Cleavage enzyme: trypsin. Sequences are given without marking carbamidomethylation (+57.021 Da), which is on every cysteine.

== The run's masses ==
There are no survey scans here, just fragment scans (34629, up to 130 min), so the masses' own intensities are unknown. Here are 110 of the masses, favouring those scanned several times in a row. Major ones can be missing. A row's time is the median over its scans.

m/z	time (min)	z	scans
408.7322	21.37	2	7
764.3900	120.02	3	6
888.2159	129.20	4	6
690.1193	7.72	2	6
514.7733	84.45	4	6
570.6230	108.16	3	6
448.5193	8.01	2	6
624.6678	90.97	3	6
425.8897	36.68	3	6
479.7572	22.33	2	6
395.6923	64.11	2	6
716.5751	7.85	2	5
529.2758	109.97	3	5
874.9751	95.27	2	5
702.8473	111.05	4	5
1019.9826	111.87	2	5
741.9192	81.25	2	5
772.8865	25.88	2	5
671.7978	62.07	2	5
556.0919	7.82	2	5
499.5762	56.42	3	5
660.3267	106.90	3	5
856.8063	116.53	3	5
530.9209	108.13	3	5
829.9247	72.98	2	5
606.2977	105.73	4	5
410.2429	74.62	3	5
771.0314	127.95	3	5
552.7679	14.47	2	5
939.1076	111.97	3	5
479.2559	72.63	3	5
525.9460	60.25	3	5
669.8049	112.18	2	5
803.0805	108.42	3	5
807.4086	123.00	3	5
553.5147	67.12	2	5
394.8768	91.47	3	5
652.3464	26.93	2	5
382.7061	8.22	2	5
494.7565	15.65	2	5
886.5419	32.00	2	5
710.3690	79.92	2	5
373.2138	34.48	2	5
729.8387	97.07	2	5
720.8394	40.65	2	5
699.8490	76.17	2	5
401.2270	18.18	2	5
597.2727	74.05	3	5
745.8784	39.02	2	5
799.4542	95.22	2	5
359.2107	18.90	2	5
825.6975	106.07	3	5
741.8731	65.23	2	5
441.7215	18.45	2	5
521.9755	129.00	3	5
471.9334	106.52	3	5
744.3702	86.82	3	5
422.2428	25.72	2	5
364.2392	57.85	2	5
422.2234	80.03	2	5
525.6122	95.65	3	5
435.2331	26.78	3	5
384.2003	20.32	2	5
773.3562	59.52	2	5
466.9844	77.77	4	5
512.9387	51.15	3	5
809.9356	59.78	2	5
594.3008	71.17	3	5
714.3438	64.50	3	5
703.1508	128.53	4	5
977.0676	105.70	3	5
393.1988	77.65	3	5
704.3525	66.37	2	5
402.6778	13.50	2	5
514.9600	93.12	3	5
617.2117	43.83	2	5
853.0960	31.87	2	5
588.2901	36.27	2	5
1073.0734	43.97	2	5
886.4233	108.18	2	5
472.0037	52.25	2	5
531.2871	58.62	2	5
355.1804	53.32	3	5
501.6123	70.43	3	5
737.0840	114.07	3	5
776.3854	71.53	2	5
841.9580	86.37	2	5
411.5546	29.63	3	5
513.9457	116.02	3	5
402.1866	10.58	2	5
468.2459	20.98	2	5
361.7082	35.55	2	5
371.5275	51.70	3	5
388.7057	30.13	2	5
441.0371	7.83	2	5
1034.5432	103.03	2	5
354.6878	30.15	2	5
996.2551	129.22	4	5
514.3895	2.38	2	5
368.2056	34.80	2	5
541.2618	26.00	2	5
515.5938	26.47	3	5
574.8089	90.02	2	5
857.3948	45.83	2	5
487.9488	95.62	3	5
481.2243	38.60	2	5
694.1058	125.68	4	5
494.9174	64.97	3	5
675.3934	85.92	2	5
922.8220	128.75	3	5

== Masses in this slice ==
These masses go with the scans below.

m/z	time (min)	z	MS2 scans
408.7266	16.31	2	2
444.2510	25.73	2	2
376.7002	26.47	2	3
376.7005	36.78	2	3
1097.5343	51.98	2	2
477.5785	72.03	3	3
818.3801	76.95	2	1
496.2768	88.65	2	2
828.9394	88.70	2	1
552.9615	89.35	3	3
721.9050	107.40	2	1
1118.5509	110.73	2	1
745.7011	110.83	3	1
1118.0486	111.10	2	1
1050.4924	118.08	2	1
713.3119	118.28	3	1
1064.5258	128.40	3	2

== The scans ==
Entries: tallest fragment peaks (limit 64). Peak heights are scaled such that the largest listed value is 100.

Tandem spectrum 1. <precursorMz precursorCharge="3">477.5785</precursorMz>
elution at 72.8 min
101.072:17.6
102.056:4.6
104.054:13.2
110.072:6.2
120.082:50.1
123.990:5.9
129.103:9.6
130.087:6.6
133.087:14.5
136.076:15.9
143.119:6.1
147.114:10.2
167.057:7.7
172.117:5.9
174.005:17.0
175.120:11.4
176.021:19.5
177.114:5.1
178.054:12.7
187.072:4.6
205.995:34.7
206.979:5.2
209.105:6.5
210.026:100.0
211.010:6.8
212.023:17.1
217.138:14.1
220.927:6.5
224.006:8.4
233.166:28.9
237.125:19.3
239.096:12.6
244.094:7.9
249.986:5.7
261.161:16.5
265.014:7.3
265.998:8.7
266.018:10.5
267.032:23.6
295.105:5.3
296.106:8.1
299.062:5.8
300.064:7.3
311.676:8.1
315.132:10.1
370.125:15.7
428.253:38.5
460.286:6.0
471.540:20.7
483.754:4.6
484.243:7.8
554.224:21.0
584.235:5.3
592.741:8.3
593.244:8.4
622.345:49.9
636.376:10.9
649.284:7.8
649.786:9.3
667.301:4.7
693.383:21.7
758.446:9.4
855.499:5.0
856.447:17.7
Peak identities: y1 +R at 175.120 | y5 at 622.345 | y5²⁺ at 311.676 | y6 +A at 693.383 | y7 +Y at 856.447 | b2 +LF at 261.161 | y8-NH3²⁺ at 484.243 | a2 at 233.166 | internal ADQ at 315.132 | imm Q at 101.072 | imm H at 110.072 | imm F at 120.082 | imm Y at 136.076
First choice: LFADQYAPHNVR
Estimated probability: 0.90

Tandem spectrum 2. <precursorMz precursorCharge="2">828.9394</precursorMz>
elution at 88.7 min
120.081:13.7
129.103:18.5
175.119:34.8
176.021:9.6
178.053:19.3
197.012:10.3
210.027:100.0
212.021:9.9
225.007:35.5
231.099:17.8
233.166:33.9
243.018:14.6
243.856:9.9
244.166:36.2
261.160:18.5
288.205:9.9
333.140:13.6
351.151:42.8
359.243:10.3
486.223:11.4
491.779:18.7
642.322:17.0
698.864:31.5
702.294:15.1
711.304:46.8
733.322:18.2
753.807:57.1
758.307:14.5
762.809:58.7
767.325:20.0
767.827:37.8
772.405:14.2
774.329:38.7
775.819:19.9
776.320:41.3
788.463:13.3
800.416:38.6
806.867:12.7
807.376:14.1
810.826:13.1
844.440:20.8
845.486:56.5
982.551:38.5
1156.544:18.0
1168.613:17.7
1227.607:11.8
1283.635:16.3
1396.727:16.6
Peak identities: y1 +R at 175.119 | y2 +I at 288.205 | y7 at 788.463 | y8 +G at 845.486 | y9 +H at 982.551 | y9²⁺ at 491.779 | y11 +GE at 1168.613 | y12 +D at 1283.635 | y12²⁺ at 642.322 | y13 +I at 1396.727 | y13²⁺ at 698.864 | y14²⁺ +F at 772.405 | b2 +IF at 261.160 | a2 at 233.166 | imm F at 120.081
First choice: IFIDGEHGTTGLQIR
Estimated probability: 0.99

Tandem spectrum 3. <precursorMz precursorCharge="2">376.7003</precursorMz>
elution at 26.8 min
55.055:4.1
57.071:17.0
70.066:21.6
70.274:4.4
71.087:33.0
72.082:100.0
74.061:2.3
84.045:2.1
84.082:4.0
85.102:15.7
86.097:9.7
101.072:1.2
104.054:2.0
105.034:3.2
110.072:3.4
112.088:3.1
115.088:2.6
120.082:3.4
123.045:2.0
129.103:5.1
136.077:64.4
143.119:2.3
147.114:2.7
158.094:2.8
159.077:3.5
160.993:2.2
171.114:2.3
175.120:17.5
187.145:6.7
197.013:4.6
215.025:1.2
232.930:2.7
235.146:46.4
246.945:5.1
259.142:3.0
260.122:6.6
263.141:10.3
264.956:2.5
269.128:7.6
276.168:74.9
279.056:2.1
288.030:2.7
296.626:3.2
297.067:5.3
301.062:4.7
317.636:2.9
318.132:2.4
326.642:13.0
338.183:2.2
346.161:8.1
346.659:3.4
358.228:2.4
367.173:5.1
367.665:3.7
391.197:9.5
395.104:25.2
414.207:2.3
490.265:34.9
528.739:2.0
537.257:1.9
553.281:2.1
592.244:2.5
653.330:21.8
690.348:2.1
Peak identities: y1 +K at 147.114 | y5 at 490.265 | b2 +YV at 263.141 | b3 +Q at 391.197 | y1-H2O at 129.103 | a2 at 235.146 | imm V at 72.082 | imm Q-NH3 at 84.045 | imm K-NH3 at 84.082 | imm Q at 101.072 | imm Y at 136.077
First choice: YVQSAGK
Estimated probability: 0.55

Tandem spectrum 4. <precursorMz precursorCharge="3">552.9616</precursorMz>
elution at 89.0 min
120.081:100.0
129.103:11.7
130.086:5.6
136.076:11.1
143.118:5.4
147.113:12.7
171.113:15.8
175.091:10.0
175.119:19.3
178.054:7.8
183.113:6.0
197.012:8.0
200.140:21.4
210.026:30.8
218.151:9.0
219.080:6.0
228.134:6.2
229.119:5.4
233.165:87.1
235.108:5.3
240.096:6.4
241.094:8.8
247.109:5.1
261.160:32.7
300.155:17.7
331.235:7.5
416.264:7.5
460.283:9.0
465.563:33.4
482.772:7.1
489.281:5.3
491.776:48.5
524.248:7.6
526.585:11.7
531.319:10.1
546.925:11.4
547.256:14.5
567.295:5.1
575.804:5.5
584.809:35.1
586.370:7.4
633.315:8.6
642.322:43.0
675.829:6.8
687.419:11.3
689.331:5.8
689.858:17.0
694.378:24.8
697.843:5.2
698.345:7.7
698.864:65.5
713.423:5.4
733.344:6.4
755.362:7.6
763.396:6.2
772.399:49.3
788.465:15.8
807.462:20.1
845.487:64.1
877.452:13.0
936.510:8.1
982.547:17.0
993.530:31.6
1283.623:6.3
Same neutral mass as scan 2, in a different charge state and at about the same time. Shared peaks include that scan's y1, y7, y8, y9, y9²⁺, y12²⁺, y13²⁺ and y14²⁺.
Peak identities: y1 +R at 175.119 | y3 +QI at 416.264 | y5 +GL at 586.370 | y6 +T at 687.419 | y7 +T at 788.465 | y8 +G at 845.487 | y9 +H at 982.547 | y9²⁺ at 491.776 | y11²⁺ +GE at 584.809 | y12²⁺ +D at 642.322 | y13²⁺ +I at 698.864 | y14²⁺ +F at 772.399 | b2 +IF at 261.160 | y9-H2O²⁺ at 482.772 | y11-H2O²⁺ at 575.804 | y12-H2O²⁺ at 633.315 | y13-H2O²⁺ at 689.858 | y14-H2O²⁺ at 763.396 | a2 at 233.165 | internal ID at 229.119 | imm F at 120.081
First choice: IFIDGEHGTTGLQIR
Estimated probability: 0.99
Probably mixed in: LGELYAELAK/2 at m/z 553.81, with y1 at 147.113 | b2 at 171.113 | y2 at 218.151 | b3 at 300.155 | y3 at 331.235 | y5 at 531.319 | y6 at 694.378 | y7 at 807.462 | y8 at 936.510 | y9 at 993.530

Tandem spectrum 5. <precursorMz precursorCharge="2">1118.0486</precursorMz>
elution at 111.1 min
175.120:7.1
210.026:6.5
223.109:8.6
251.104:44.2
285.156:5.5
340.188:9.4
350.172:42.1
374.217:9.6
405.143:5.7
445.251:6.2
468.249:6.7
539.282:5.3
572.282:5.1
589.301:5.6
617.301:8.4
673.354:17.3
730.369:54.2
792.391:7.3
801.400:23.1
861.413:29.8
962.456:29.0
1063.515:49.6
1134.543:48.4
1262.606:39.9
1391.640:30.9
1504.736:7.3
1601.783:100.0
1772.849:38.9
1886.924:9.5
Peak identities: y1 +R at 175.120 | y3 +QA at 374.217 | y4 +A at 445.251 | y6 +PM at 673.354 | y7 +G at 730.369 | y8 +M at 861.413 | y9 +T at 962.456 | y10 +T at 1063.515 | y11 +A at 1134.543 | y12 +Q at 1262.606 | y13 +E at 1391.640 | y14 +L at 1504.736 | y15 +P at 1601.783 | y15²⁺ at 801.400 | y17 +GN at 1772.849 | b2 +SY at 251.104 | b3 +V at 350.172 | y15-H2O²⁺ at 792.391 | b6-NH3 at 617.301 | a2 at 223.109 | internal LGN at 285.156 | internal PLE at 340.188 | internal PLEQ at 468.249 | internal PLEQA at 539.282
First choice: SYVLGNPLEQATTMGPMAQAR
Estimated probability: 0.99

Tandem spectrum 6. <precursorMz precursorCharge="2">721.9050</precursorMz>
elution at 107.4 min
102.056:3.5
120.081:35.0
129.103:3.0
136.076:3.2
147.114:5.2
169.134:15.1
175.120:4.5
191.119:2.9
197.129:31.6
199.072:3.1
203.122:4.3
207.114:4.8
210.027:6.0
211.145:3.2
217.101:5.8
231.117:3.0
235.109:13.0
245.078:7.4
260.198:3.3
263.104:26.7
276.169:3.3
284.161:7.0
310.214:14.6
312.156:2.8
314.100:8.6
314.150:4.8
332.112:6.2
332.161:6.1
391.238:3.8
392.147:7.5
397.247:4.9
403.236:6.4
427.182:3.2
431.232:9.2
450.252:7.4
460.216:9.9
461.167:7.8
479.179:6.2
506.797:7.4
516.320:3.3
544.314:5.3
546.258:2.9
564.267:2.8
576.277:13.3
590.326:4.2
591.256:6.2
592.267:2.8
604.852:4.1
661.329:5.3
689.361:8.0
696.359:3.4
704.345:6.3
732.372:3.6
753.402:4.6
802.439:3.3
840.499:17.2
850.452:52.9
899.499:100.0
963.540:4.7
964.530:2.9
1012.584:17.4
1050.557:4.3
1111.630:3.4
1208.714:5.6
Peak identities: y1 +R at 175.120 | y2 +T at 276.169 | y6 at 576.277 | y7 +I at 689.361 | y8 +L at 802.439 | y9 +P at 899.499 | y9²⁺ at 450.252 | y10 +L at 1012.584 | y10²⁺ at 506.797 | y12 +PV at 1208.714 | y12²⁺ at 604.852 | b2 +FS at 235.109 | b3 +P at 332.161 | b4 +V at 431.232 | b5 +L at 544.314 | b2-H2O at 217.101 | b3-H2O at 314.150 | a2 at 207.114 | a4 at 403.236 | a5 at 516.320 | internal PV-CO at 169.134 | internal PV at 197.129 | internal LP at 211.145 | internal SPV at 284.161 | internal PVL at 310.214 | internal SPVL at 397.247 | imm E at 102.056 | imm F at 120.081
First choice: FSPVLPLIGGGETR
Estimated probability: 0.99
Probably mixed in: FDESLPYAQMLK/2 at m/z 721.36, with y1 at 147.114 | y2 at 260.198 | b2 at 263.104 | y3 at 391.238 | b3 at 392.147 | b4 at 479.179 | b5 at 592.267 | y6 at 753.402 | y7 at 850.452 | y8 at 963.540

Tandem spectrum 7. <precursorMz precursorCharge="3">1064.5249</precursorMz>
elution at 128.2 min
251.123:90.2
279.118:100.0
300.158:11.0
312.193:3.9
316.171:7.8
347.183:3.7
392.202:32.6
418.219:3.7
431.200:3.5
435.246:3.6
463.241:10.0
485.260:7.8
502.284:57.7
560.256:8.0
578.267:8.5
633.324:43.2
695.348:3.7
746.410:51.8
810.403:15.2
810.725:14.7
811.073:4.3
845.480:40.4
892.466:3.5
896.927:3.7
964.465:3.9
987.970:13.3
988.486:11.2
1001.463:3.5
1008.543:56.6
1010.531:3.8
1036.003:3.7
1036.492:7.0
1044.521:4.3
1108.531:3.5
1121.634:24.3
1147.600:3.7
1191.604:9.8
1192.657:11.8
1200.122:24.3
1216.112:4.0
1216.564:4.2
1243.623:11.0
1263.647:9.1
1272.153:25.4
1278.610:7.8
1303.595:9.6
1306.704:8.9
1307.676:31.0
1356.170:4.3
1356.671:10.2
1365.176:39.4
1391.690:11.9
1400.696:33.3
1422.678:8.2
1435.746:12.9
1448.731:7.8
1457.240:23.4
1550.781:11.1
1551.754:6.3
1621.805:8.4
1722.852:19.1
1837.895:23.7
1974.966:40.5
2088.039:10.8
Peak identities: y4 at 502.284 | y5 +M at 633.324 | y6 +L at 746.410 | y7 +V at 845.480 | y8 +Y at 1008.543 | y9 +L at 1121.634 | y10 +A at 1192.657 | y11 +N at 1306.704 | y12 +E at 1435.746 | y13 +D at 1550.781 | y14 +A at 1621.805 | y15 +T at 1722.852 | y16 +D at 1837.895 | y17 +H at 1974.966 | y17²⁺ at 987.970 | y18 +I at 2088.039 | y18²⁺ at 1044.521 | y21²⁺ +PTL at 1200.122 | y22²⁺ +S at 1243.623 | y23²⁺ +G at 1272.153 | y24²⁺ +A at 1307.676 | y25²⁺ +D at 1365.176 | y26²⁺ +A at 1400.696 | y27²⁺ +L at 1457.240 | b2 +FM at 279.118 | b3 +L at 392.202 | b4 +A at 463.241 | b5 +D at 578.267 | y4-NH3 at 485.260 | y18-NH3²⁺ at 1036.003 | y21-NH3²⁺ at 1191.604 | y25-H2O²⁺ at 1356.170 | y25-NH3²⁺ at 1356.671 | y26-H2O²⁺ at 1391.690 | y27-NH3²⁺ at 1448.731 | b5-H2O at 560.256 | a2 at 251.123 | a4 at 435.246 | internal LAD at 300.158 | internal PTL at 312.193 | internal MLA at 316.171 | internal MLAD at 431.200
First choice: FMLADAGSPTLIHDTADENALYVLMPMRV
Estimated probability: 0.99

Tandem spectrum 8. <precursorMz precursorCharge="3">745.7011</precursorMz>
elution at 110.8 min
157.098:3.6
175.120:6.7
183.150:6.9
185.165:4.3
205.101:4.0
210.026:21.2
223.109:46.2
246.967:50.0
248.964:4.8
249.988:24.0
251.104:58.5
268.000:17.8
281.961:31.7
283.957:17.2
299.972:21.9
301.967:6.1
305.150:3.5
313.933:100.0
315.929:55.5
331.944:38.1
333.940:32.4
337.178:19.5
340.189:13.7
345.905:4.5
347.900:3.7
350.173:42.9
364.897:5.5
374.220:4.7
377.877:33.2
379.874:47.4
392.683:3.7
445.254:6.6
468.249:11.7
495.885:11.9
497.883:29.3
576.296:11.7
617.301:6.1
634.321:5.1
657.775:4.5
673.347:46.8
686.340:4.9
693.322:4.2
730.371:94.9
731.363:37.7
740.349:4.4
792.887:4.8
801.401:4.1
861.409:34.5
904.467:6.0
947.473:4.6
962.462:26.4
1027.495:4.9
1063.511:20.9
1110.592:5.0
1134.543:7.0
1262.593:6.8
The same neutral mass as scan 5, in a different charge state and at about the same time. Recurring here: scan 5's y6, y7, y8, y9, y10, y11, y12 and y15²⁺.
Peak identities: y1 +R at 175.120 | y3 +QA at 374.220 | y4 +A at 445.254 | y5 +M at 576.296 | y6 +P at 673.347 | y6²⁺ at 337.178 | y7 +G at 730.371 | y8 +M at 861.409 | y9 +T at 962.462 | y10 +T at 1063.511 | y11 +A at 1134.543 | y12 +Q at 1262.593 | y15²⁺ +PLE at 801.401 | b2 +SY at 251.104 | b3 +V at 350.173 | b6 +LGN at 634.321 | y15-NH3²⁺ at 792.887 | b6-NH3 at 617.301 | a2 at 223.109 | internal PLE at 340.189 | internal PLEQ at 468.249
First choice: SYVLGNPLEQATTMGPMAQAR
Estimated probability: 0.99

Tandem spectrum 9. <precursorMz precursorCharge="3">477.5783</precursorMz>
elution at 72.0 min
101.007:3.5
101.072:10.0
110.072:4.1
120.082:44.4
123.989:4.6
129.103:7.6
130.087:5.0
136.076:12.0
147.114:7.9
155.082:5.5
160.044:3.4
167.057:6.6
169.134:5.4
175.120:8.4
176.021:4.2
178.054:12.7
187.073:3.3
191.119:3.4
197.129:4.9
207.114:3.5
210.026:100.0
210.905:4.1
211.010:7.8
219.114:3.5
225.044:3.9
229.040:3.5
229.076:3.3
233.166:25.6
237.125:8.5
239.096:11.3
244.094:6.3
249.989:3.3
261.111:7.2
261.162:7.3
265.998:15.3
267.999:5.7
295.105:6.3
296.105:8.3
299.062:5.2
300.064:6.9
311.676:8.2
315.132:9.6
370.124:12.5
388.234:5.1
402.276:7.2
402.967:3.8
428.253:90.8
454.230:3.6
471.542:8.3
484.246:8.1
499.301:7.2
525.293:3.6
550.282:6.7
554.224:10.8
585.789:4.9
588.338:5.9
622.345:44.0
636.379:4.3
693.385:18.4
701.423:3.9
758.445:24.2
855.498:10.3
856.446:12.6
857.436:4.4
The same precursor as scan 1. The peaks in common include that scan's b2, y1, y5, y5²⁺, y6 and y7.
Peak identities: y1 +R at 175.120 | y3 +NV at 388.234 | y4 +H at 525.293 | y5 +P at 622.345 | y5²⁺ at 311.676 | y6 +A at 693.385 | y7 +Y at 856.446 | y10²⁺ +ADQ at 585.789 | b2 +LF at 261.162 | y8-NH3²⁺ at 484.246 | a2 at 233.166 | internal ADQ at 315.132 | imm Q at 101.072 | imm H at 110.072 | imm F at 120.082 | imm Y at 136.076
First choice: LFADQYAPHNVR
Estimated probability: 0.99

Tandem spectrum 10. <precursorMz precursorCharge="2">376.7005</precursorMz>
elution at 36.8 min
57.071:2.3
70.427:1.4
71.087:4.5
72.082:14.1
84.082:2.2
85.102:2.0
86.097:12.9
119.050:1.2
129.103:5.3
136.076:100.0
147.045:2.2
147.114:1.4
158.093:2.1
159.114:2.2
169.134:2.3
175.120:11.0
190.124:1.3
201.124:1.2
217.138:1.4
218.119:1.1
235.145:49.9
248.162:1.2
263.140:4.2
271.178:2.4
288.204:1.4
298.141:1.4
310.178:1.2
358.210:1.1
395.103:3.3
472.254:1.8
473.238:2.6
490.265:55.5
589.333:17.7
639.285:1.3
Peak identities: y1 +K at 147.114 | y5 at 490.265 | y6 +V at 589.333 | b2 +YV at 263.140 | y1-H2O at 129.103 | y5-H2O at 472.254 | y5-NH3 at 473.238 | a2 at 235.145 | imm V at 72.082 | imm K-NH3 at 84.082 | imm Y at 136.076
First choice: YVQSAGK
Estimated probability: 0.75

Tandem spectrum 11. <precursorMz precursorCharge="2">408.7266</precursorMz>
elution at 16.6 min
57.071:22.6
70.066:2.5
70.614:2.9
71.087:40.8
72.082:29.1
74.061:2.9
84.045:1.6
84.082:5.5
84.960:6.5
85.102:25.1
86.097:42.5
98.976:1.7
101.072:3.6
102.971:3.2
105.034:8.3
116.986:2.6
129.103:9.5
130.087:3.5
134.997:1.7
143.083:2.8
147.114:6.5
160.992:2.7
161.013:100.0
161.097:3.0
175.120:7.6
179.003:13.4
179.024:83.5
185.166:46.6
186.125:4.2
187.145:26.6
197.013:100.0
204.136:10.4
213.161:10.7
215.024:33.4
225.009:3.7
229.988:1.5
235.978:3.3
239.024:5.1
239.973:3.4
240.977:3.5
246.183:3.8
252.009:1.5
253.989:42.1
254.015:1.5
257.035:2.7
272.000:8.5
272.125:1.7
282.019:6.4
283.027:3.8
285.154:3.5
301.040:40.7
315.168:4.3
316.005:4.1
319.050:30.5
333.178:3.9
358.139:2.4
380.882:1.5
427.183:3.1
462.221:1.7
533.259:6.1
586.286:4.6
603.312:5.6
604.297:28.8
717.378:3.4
Peak identities: y1 +K at 147.114 | y2 +G at 204.136 | y3 +E at 333.178 | y4 +E at 462.221 | y5 +A at 533.259 | y6 +A at 604.297 | y7 +I at 717.378 | b2 +VI at 213.161 | y1-H2O at 129.103 | y1-NH3 at 130.087 | y2-H2O at 186.125 | y3-H2O at 315.168 | y6-H2O at 586.286 | a2 at 185.166 | internal AAE at 272.125 | imm V at 72.082 | imm E-H2O at 84.045 | imm K-NH3 at 84.082 | imm L/I at 86.097
First choice: VIAAEEGK
Estimated probability: 0.99

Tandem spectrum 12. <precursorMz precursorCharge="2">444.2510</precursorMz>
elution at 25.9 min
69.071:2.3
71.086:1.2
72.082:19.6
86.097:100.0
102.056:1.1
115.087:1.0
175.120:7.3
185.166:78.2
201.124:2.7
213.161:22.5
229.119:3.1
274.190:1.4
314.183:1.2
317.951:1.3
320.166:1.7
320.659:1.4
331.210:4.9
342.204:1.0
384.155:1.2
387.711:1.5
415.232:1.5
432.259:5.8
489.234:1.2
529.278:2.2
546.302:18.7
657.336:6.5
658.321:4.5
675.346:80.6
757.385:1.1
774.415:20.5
Peak identities: y1 +R at 175.120 | y2 +V at 274.190 | y3 +G at 331.210 | y4 +T at 432.259 | y5 +N at 546.302 | y6 +E at 675.346 | y7 +V at 774.415 | y7²⁺ at 387.711 | b2 +IV at 213.161 | b3 +E at 342.204 | y3-NH3 at 314.183 | y4-NH3 at 415.232 | y5-NH3 at 529.278 | y6-H2O at 657.336 | y6-NH3 at 658.321 | y7-NH3 at 757.385 | a2 at 185.166 | internal VE-CO at 201.124 | internal VE at 229.119 | imm V at 72.082 | imm L/I at 86.097 | imm E at 102.056
First choice: IVENTGVR
Estimated probability: 0.99

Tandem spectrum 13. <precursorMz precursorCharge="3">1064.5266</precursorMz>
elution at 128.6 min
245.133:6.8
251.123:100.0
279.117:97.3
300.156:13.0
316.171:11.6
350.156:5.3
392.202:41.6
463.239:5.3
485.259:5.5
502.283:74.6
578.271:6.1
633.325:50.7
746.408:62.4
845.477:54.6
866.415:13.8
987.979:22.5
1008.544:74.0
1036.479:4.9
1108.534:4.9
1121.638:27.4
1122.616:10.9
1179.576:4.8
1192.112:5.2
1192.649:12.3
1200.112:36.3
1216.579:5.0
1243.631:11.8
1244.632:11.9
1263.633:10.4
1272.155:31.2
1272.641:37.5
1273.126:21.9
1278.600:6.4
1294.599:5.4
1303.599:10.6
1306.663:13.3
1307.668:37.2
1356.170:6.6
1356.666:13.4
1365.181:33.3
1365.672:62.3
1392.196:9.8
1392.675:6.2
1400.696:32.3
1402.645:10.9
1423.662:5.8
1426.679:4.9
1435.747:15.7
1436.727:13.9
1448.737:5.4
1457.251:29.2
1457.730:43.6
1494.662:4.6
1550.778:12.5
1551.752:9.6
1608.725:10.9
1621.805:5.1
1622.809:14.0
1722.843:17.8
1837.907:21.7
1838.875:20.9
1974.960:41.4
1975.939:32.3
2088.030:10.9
Same precursor as scan 7 and at about the same time. The peaks in common include scan 7's y18, y21²⁺, y22²⁺, y23²⁺, y24²⁺, y25²⁺, y26²⁺ and y27²⁺.
Peak identities: y4 at 502.283 | y5 +M at 633.325 | y6 +L at 746.408 | y7 +V at 845.477 | y8 +Y at 1008.544 | y9 +L at 1121.638 | y10 +A at 1192.649 | y12 +EN at 1435.747 | y13 +D at 1550.778 | y14 +A at 1621.805 | y15 +T at 1722.843 | y16 +D at 1837.907 | y17 +H at 1974.960 | y17²⁺ at 987.979 | y18 +I at 2088.030 | y21²⁺ +PTL at 1200.112 | y22²⁺ +S at 1243.631 | y23²⁺ +G at 1272.155 | y24²⁺ +A at 1307.668 | y25²⁺ +D at 1365.181 | y26²⁺ +A at 1400.696 | y27²⁺ +L at 1457.251 | b2 +FM at 279.117 | b3 +L at 392.202 | b4 +A at 463.239 | b5 +D at 578.271 | y4-NH3 at 485.259 | y23-NH3²⁺ at 1263.633 | y25-H2O²⁺ at 1356.170 | y25-NH3²⁺ at 1356.666 | y26-NH3²⁺ at 1392.196 | y27-NH3²⁺ at 1448.737 | a2 at 251.123 | internal ML at 245.133 | internal LAD at 300.156 | internal MLA at 316.171 | y25²⁺ isotope at 1365.672
First choice: FMLADAGSPTLIHDTADENALYVLMPMRV
Estimated probability: 0.99

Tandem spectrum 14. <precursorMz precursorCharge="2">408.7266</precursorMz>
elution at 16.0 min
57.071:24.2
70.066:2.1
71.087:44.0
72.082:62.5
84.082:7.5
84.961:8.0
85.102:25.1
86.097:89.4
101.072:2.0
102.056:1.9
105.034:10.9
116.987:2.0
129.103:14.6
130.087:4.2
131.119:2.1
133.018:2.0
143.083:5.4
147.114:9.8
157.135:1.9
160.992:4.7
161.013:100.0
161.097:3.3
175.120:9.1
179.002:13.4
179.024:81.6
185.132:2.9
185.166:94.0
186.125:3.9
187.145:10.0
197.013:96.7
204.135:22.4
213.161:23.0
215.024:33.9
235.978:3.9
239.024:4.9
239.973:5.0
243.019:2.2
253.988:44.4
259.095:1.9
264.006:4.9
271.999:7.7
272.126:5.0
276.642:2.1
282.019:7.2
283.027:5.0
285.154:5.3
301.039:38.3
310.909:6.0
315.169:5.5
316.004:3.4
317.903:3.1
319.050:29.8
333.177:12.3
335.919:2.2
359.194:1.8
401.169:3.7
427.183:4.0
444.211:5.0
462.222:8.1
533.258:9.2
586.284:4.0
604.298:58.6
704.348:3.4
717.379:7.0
The same precursor as scan 11. The peaks in common include scan 11's b2, y1, y2, y3, y4, y5, y6 and y7.
Peak identities: y1 +K at 147.114 | y2 +G at 204.135 | y3 +E at 333.177 | y4 +E at 462.222 | y5 +A at 533.258 | y6 +A at 604.298 | y7 +I at 717.379 | y7²⁺ at 359.194 | b2 +VI at 213.161 | y1-H2O at 129.103 | y1-NH3 at 130.087 | y2-H2O at 186.125 | y3-H2O at 315.169 | y4-H2O at 444.211 | y6-H2O at 586.284 | a2 at 185.166 | internal AAE at 272.126 | internal AAEE at 401.169 | imm V at 72.082 | imm K-NH3 at 84.082 | imm L/I at 86.097 | imm E at 102.056
First choice: VIAAEEGK
Estimated probability: 0.99

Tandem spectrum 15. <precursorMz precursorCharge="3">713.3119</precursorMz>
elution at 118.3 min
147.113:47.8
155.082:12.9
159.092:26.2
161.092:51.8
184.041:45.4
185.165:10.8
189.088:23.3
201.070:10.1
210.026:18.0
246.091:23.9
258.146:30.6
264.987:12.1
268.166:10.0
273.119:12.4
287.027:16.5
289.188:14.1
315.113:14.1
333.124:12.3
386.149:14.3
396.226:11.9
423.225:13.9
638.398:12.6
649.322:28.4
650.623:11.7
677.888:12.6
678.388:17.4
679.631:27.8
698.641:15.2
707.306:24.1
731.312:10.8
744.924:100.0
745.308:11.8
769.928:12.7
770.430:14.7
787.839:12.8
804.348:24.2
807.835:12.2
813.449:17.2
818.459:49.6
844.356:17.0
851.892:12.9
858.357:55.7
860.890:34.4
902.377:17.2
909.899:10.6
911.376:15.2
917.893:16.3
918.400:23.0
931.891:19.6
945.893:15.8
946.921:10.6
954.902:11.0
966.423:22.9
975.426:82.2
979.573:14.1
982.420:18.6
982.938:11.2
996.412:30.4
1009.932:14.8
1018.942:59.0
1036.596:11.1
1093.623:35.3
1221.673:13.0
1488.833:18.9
Peak identities: y1 +K at 147.113 | y3 +FE at 423.225 | y14²⁺ at 804.348 | y15²⁺ +L at 860.890 | y16²⁺ +D at 918.400 | y17²⁺ +G at 946.921 | y18²⁺ +G at 975.426 | y18³⁺ at 650.623 | y19²⁺ +S at 1018.942 | y19³⁺ at 679.631 | b2 +TS at 189.088 | y2-H2O at 258.146 | y15-H2O²⁺ at 851.892 | y16-NH3²⁺ at 909.899 | y18-H2O²⁺ at 966.423 | y19-H2O²⁺ at 1009.932 | a2 at 161.092 | precursor-H2O³⁺ at 707.306
First choice: TSGGDLGFFGPGQMVPEFEK with a calcium ion in place of two protons (+37.947 Da) (unlocalised)
Estimated probability: 0.40

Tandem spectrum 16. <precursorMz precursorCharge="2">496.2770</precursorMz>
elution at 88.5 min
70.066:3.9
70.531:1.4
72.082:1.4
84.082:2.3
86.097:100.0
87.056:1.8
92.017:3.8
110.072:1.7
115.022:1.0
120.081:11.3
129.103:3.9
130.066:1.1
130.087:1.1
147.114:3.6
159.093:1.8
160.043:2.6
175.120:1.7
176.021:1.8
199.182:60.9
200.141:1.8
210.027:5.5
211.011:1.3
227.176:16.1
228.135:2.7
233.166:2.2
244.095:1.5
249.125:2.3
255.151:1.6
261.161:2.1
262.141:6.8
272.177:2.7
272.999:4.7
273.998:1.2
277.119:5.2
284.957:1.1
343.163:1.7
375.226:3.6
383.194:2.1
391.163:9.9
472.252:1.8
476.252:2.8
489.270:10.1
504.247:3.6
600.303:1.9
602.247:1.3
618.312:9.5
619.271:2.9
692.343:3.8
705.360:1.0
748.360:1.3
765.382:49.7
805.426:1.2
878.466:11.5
Peak identities: y1 +K at 147.114 | y2 +D at 262.141 | y3 +L at 375.226 | y4 +N at 489.270 | y5 +E at 618.312 | y6 +F at 765.382 | y6²⁺ at 383.194 | y7 +L at 878.466 | b2 +LL at 227.176 | y1-H2O at 129.103 | y1-NH3 at 130.087 | y6-NH3 at 748.360 | b5-NH3 at 600.303 | a2 at 199.182 | internal NL-CO at 200.141 | internal NL at 228.135 | internal LF-CO at 233.166 | internal EN at 244.095 | internal FE-CO at 249.125 | internal LF at 261.161 | internal FE at 277.119 | internal NLD at 343.163 | internal FEN at 391.163 | internal LFEN at 504.247 | imm K-NH3 at 84.082 | imm L/I at 86.097 | imm N at 87.056 | imm F at 120.081
First choice: LLFENLDK
Estimated probability: 0.99

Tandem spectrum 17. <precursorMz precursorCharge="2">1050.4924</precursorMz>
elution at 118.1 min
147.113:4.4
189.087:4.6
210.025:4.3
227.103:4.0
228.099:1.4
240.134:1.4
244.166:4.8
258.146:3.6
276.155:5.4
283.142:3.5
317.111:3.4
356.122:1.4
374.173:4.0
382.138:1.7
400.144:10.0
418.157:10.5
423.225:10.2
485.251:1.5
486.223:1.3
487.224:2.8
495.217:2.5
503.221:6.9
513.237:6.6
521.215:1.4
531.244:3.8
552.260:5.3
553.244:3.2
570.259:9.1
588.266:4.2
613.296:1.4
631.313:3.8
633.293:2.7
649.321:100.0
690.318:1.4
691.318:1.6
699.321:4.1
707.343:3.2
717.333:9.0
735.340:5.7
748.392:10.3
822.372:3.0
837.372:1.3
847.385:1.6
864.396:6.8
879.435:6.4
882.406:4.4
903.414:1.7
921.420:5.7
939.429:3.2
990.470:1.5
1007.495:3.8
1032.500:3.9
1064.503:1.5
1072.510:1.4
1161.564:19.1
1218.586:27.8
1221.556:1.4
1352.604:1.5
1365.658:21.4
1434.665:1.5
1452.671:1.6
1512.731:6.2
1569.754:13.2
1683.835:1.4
Peak identities: y1 +K at 147.113 | y2 +E at 276.155 | y3 +F at 423.225 | y4 +E at 552.260 | y5 +P at 649.321 | y6 +V at 748.392 | y7 +M at 879.435 | y8 +Q at 1007.495 | y9 +G at 1064.503 | y10 +P at 1161.564 | y11 +G at 1218.586 | y12 +F at 1365.658 | y13 +F at 1512.731 | y14 +G at 1569.754 | b2 +TS at 189.087 | b5 +GGD at 418.157 | b6 +L at 531.244 | b7 +G at 588.266 | b8 +F at 735.340 | b9 +F at 882.406 | b10 +G at 939.429 | b13 +PGQ at 1221.556 | b14 +M at 1352.604 | y2-H2O at 258.146 | y5-H2O at 631.313 | y8-NH3 at 990.470 | b3-H2O at 228.099 | b5-H2O at 400.144 | b6-H2O at 513.237 | b7-H2O at 570.259 | b8-H2O at 717.333 | b9-H2O at 864.396 | b10-H2O at 921.420 | b15-NH3 at 1434.665 | a8 at 707.343 | internal PE at 227.103 | internal PGQ at 283.142 | internal SGGD at 317.111 | internal PEF at 374.173
First choice: TSGGDLGFFGPGQMVPEFEK
Estimated probability: 0.99

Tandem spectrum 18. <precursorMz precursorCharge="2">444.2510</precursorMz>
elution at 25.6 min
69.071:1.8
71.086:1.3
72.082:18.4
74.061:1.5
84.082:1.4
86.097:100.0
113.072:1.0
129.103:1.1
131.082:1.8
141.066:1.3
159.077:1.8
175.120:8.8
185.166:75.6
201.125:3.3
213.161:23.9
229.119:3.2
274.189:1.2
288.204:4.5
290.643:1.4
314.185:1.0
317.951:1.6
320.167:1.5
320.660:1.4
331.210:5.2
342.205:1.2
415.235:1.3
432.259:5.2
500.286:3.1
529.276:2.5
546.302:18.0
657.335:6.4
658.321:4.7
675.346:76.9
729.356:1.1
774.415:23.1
Same precursor as scan 12 and at about the same time. Shared peaks include scan 12's b3, y1, y2, y3, y4, y5, y6 and y7.
Peak identities: y1 +R at 175.120 | y2 +V at 274.189 | y3 +G at 331.210 | y4 +T at 432.259 | y5 +N at 546.302 | y6 +E at 675.346 | y7 +V at 774.415 | b2 +IV at 213.161 | b3 +E at 342.205 | y3-NH3 at 314.185 | y4-NH3 at 415.235 | y5-NH3 at 529.276 | y6-H2O at 657.335 | y6-NH3 at 658.321 | a2 at 185.166 | internal TG-CO at 131.082 | internal TG-H2O at 141.066 | internal TG at 159.077 | internal VE-CO at 201.125 | internal VE at 229.119 | imm V at 72.082 | imm T at 74.061 | imm L/I at 86.097
First choice: IVENTGVR
Estimated probability: 0.99

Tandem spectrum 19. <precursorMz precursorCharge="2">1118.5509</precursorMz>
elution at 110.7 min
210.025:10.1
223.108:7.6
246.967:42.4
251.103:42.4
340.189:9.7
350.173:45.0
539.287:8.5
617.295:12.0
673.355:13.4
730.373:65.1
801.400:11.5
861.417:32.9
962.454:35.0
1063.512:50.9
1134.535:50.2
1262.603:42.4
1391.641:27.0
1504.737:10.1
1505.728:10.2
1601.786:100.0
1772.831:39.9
Peak identities: y6 at 673.355 | y7 +G at 730.373 | y8 +M at 861.417 | y9 +T at 962.454 | y10 +T at 1063.512 | y11 +A at 1134.535 | y12 +Q at 1262.603 | y13 +E at 1391.641 | y14 +L at 1504.737 | y15 +P at 1601.786 | y15²⁺ at 801.400 | y17 +GN at 1772.831 | b2 +SY at 251.103 | b3 +V at 350.173 | b14 at 1505.728 | b6-NH3 at 617.295 | a2 at 223.108 | internal PLE at 340.189 | internal PLEQA at 539.287
First choice: SYVLGNPLEQATTMGPMAQAR via the M+1 peak
Estimated probability: 0.99

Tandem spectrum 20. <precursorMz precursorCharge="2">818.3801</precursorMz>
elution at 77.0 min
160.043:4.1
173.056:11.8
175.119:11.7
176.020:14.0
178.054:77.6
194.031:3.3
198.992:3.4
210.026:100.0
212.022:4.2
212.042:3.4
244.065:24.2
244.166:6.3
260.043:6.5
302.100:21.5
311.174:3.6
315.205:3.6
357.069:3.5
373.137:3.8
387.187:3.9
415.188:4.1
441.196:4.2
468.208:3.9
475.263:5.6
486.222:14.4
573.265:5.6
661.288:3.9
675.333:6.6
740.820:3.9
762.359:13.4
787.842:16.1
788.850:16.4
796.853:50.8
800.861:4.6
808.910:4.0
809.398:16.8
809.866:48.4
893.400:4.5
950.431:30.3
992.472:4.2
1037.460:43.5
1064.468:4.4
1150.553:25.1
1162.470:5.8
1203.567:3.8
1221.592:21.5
Peak identities: y2 +PK at 244.166 | y3 +A at 315.205 | y7 at 675.333 | y8 +S at 762.359 | y9 +M at 893.400 | y10 +G at 950.431 | y11 +S at 1037.460 | y12 +L at 1150.553 | y13 +A at 1221.592 | b2 +GD at 173.056 | b3 +E at 302.100 | b4 +I at 415.188 | b5 +A at 486.222 | y13-H2O at 1203.567 | b5-H2O at 468.208 | a4 at 387.187 | precursor-NH3²⁺ at 809.866
First choice: GDEIALSGMSGSTDAPK
Estimated probability: 0.99

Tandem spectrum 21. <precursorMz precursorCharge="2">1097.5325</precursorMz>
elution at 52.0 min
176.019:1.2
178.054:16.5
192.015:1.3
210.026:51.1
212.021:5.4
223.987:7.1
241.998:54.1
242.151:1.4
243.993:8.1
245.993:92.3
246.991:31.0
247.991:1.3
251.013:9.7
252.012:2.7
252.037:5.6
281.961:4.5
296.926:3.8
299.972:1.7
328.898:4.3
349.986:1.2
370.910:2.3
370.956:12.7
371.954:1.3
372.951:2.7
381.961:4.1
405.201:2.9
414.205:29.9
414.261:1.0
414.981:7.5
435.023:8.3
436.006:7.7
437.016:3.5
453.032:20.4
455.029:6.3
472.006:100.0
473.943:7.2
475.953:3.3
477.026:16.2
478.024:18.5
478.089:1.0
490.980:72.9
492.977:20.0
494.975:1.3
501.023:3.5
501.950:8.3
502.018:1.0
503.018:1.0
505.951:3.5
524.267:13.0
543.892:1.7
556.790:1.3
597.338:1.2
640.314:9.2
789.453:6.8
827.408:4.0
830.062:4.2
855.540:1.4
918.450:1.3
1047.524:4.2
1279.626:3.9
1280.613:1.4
Peak identities: no ion series assigned
First choice: none found

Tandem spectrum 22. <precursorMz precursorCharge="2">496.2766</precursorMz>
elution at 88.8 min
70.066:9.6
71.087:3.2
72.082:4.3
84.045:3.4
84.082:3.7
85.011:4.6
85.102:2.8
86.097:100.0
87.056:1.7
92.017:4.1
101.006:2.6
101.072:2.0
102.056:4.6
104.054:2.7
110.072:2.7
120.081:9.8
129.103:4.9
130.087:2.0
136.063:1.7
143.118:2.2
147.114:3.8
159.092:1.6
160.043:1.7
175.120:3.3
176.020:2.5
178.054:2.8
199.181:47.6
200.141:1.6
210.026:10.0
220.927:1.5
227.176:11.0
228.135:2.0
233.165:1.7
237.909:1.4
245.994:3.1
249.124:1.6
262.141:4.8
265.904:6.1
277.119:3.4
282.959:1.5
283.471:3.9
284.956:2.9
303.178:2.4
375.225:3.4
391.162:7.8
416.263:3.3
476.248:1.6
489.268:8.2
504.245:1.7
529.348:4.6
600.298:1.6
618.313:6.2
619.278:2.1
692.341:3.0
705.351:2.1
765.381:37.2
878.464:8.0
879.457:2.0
Same precursor as scan 16 and at about the same time. Recurring here: scan 16's b2, y1, y2, y3, y4, y5, y6 and y7.
Peak identities: y1 +K at 147.114 | y2 +D at 262.141 | y3 +L at 375.225 | y4 +N at 489.268 | y5 +E at 618.313 | y6 +F at 765.381 | y7 +L at 878.464 | b2 +LL at 227.176 | y1-H2O at 129.103 | y1-NH3 at 130.087 | a2 at 199.181 | internal NL-CO at 200.141 | internal NL at 228.135 | internal FE-CO at 249.124 | internal FE at 277.119 | internal FEN at 391.162 | internal LFEN at 504.245 | imm E-H2O at 84.045 | imm K-NH3 at 84.082 | imm L/I at 86.097 | imm N at 87.056 | imm E at 102.056 | imm F at 120.081
First choice: LLFENLDK
Estimated probability: 0.99

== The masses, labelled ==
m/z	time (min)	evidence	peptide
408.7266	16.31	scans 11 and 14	VIAAEEGK
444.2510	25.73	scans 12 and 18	IVENTGVR
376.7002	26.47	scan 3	YVQSAGK (uncertain)
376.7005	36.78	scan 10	YVQSAGK (uncertain)
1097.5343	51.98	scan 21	unknown
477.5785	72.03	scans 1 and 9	LFADQYAPHNVR
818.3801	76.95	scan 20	GDEIALSGMSGSTDAPK
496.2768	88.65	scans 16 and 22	LLFENLDK
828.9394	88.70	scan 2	IFIDGEHGTTGLQIR
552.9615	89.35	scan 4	IFIDGEHGTTGLQIR
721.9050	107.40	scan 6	FSPVLPLIGGGETR
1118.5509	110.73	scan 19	SYVLGNPLEQATTMGPMAQAR via the M+1 peak
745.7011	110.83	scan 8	SYVLGNPLEQATTMGPMAQAR
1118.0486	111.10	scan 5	SYVLGNPLEQATTMGPMAQAR
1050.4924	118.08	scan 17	TSGGDLGFFGPGQMVPEFEK
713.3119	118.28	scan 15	TSGGDLGFFGPGQMVPEFEK and a calcium ion in place of two protons (+37.947 Da), position not fixed by the fragments (only a guess)
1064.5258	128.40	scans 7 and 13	FMLADAGSPTLIHDTADENALYVLMPMRV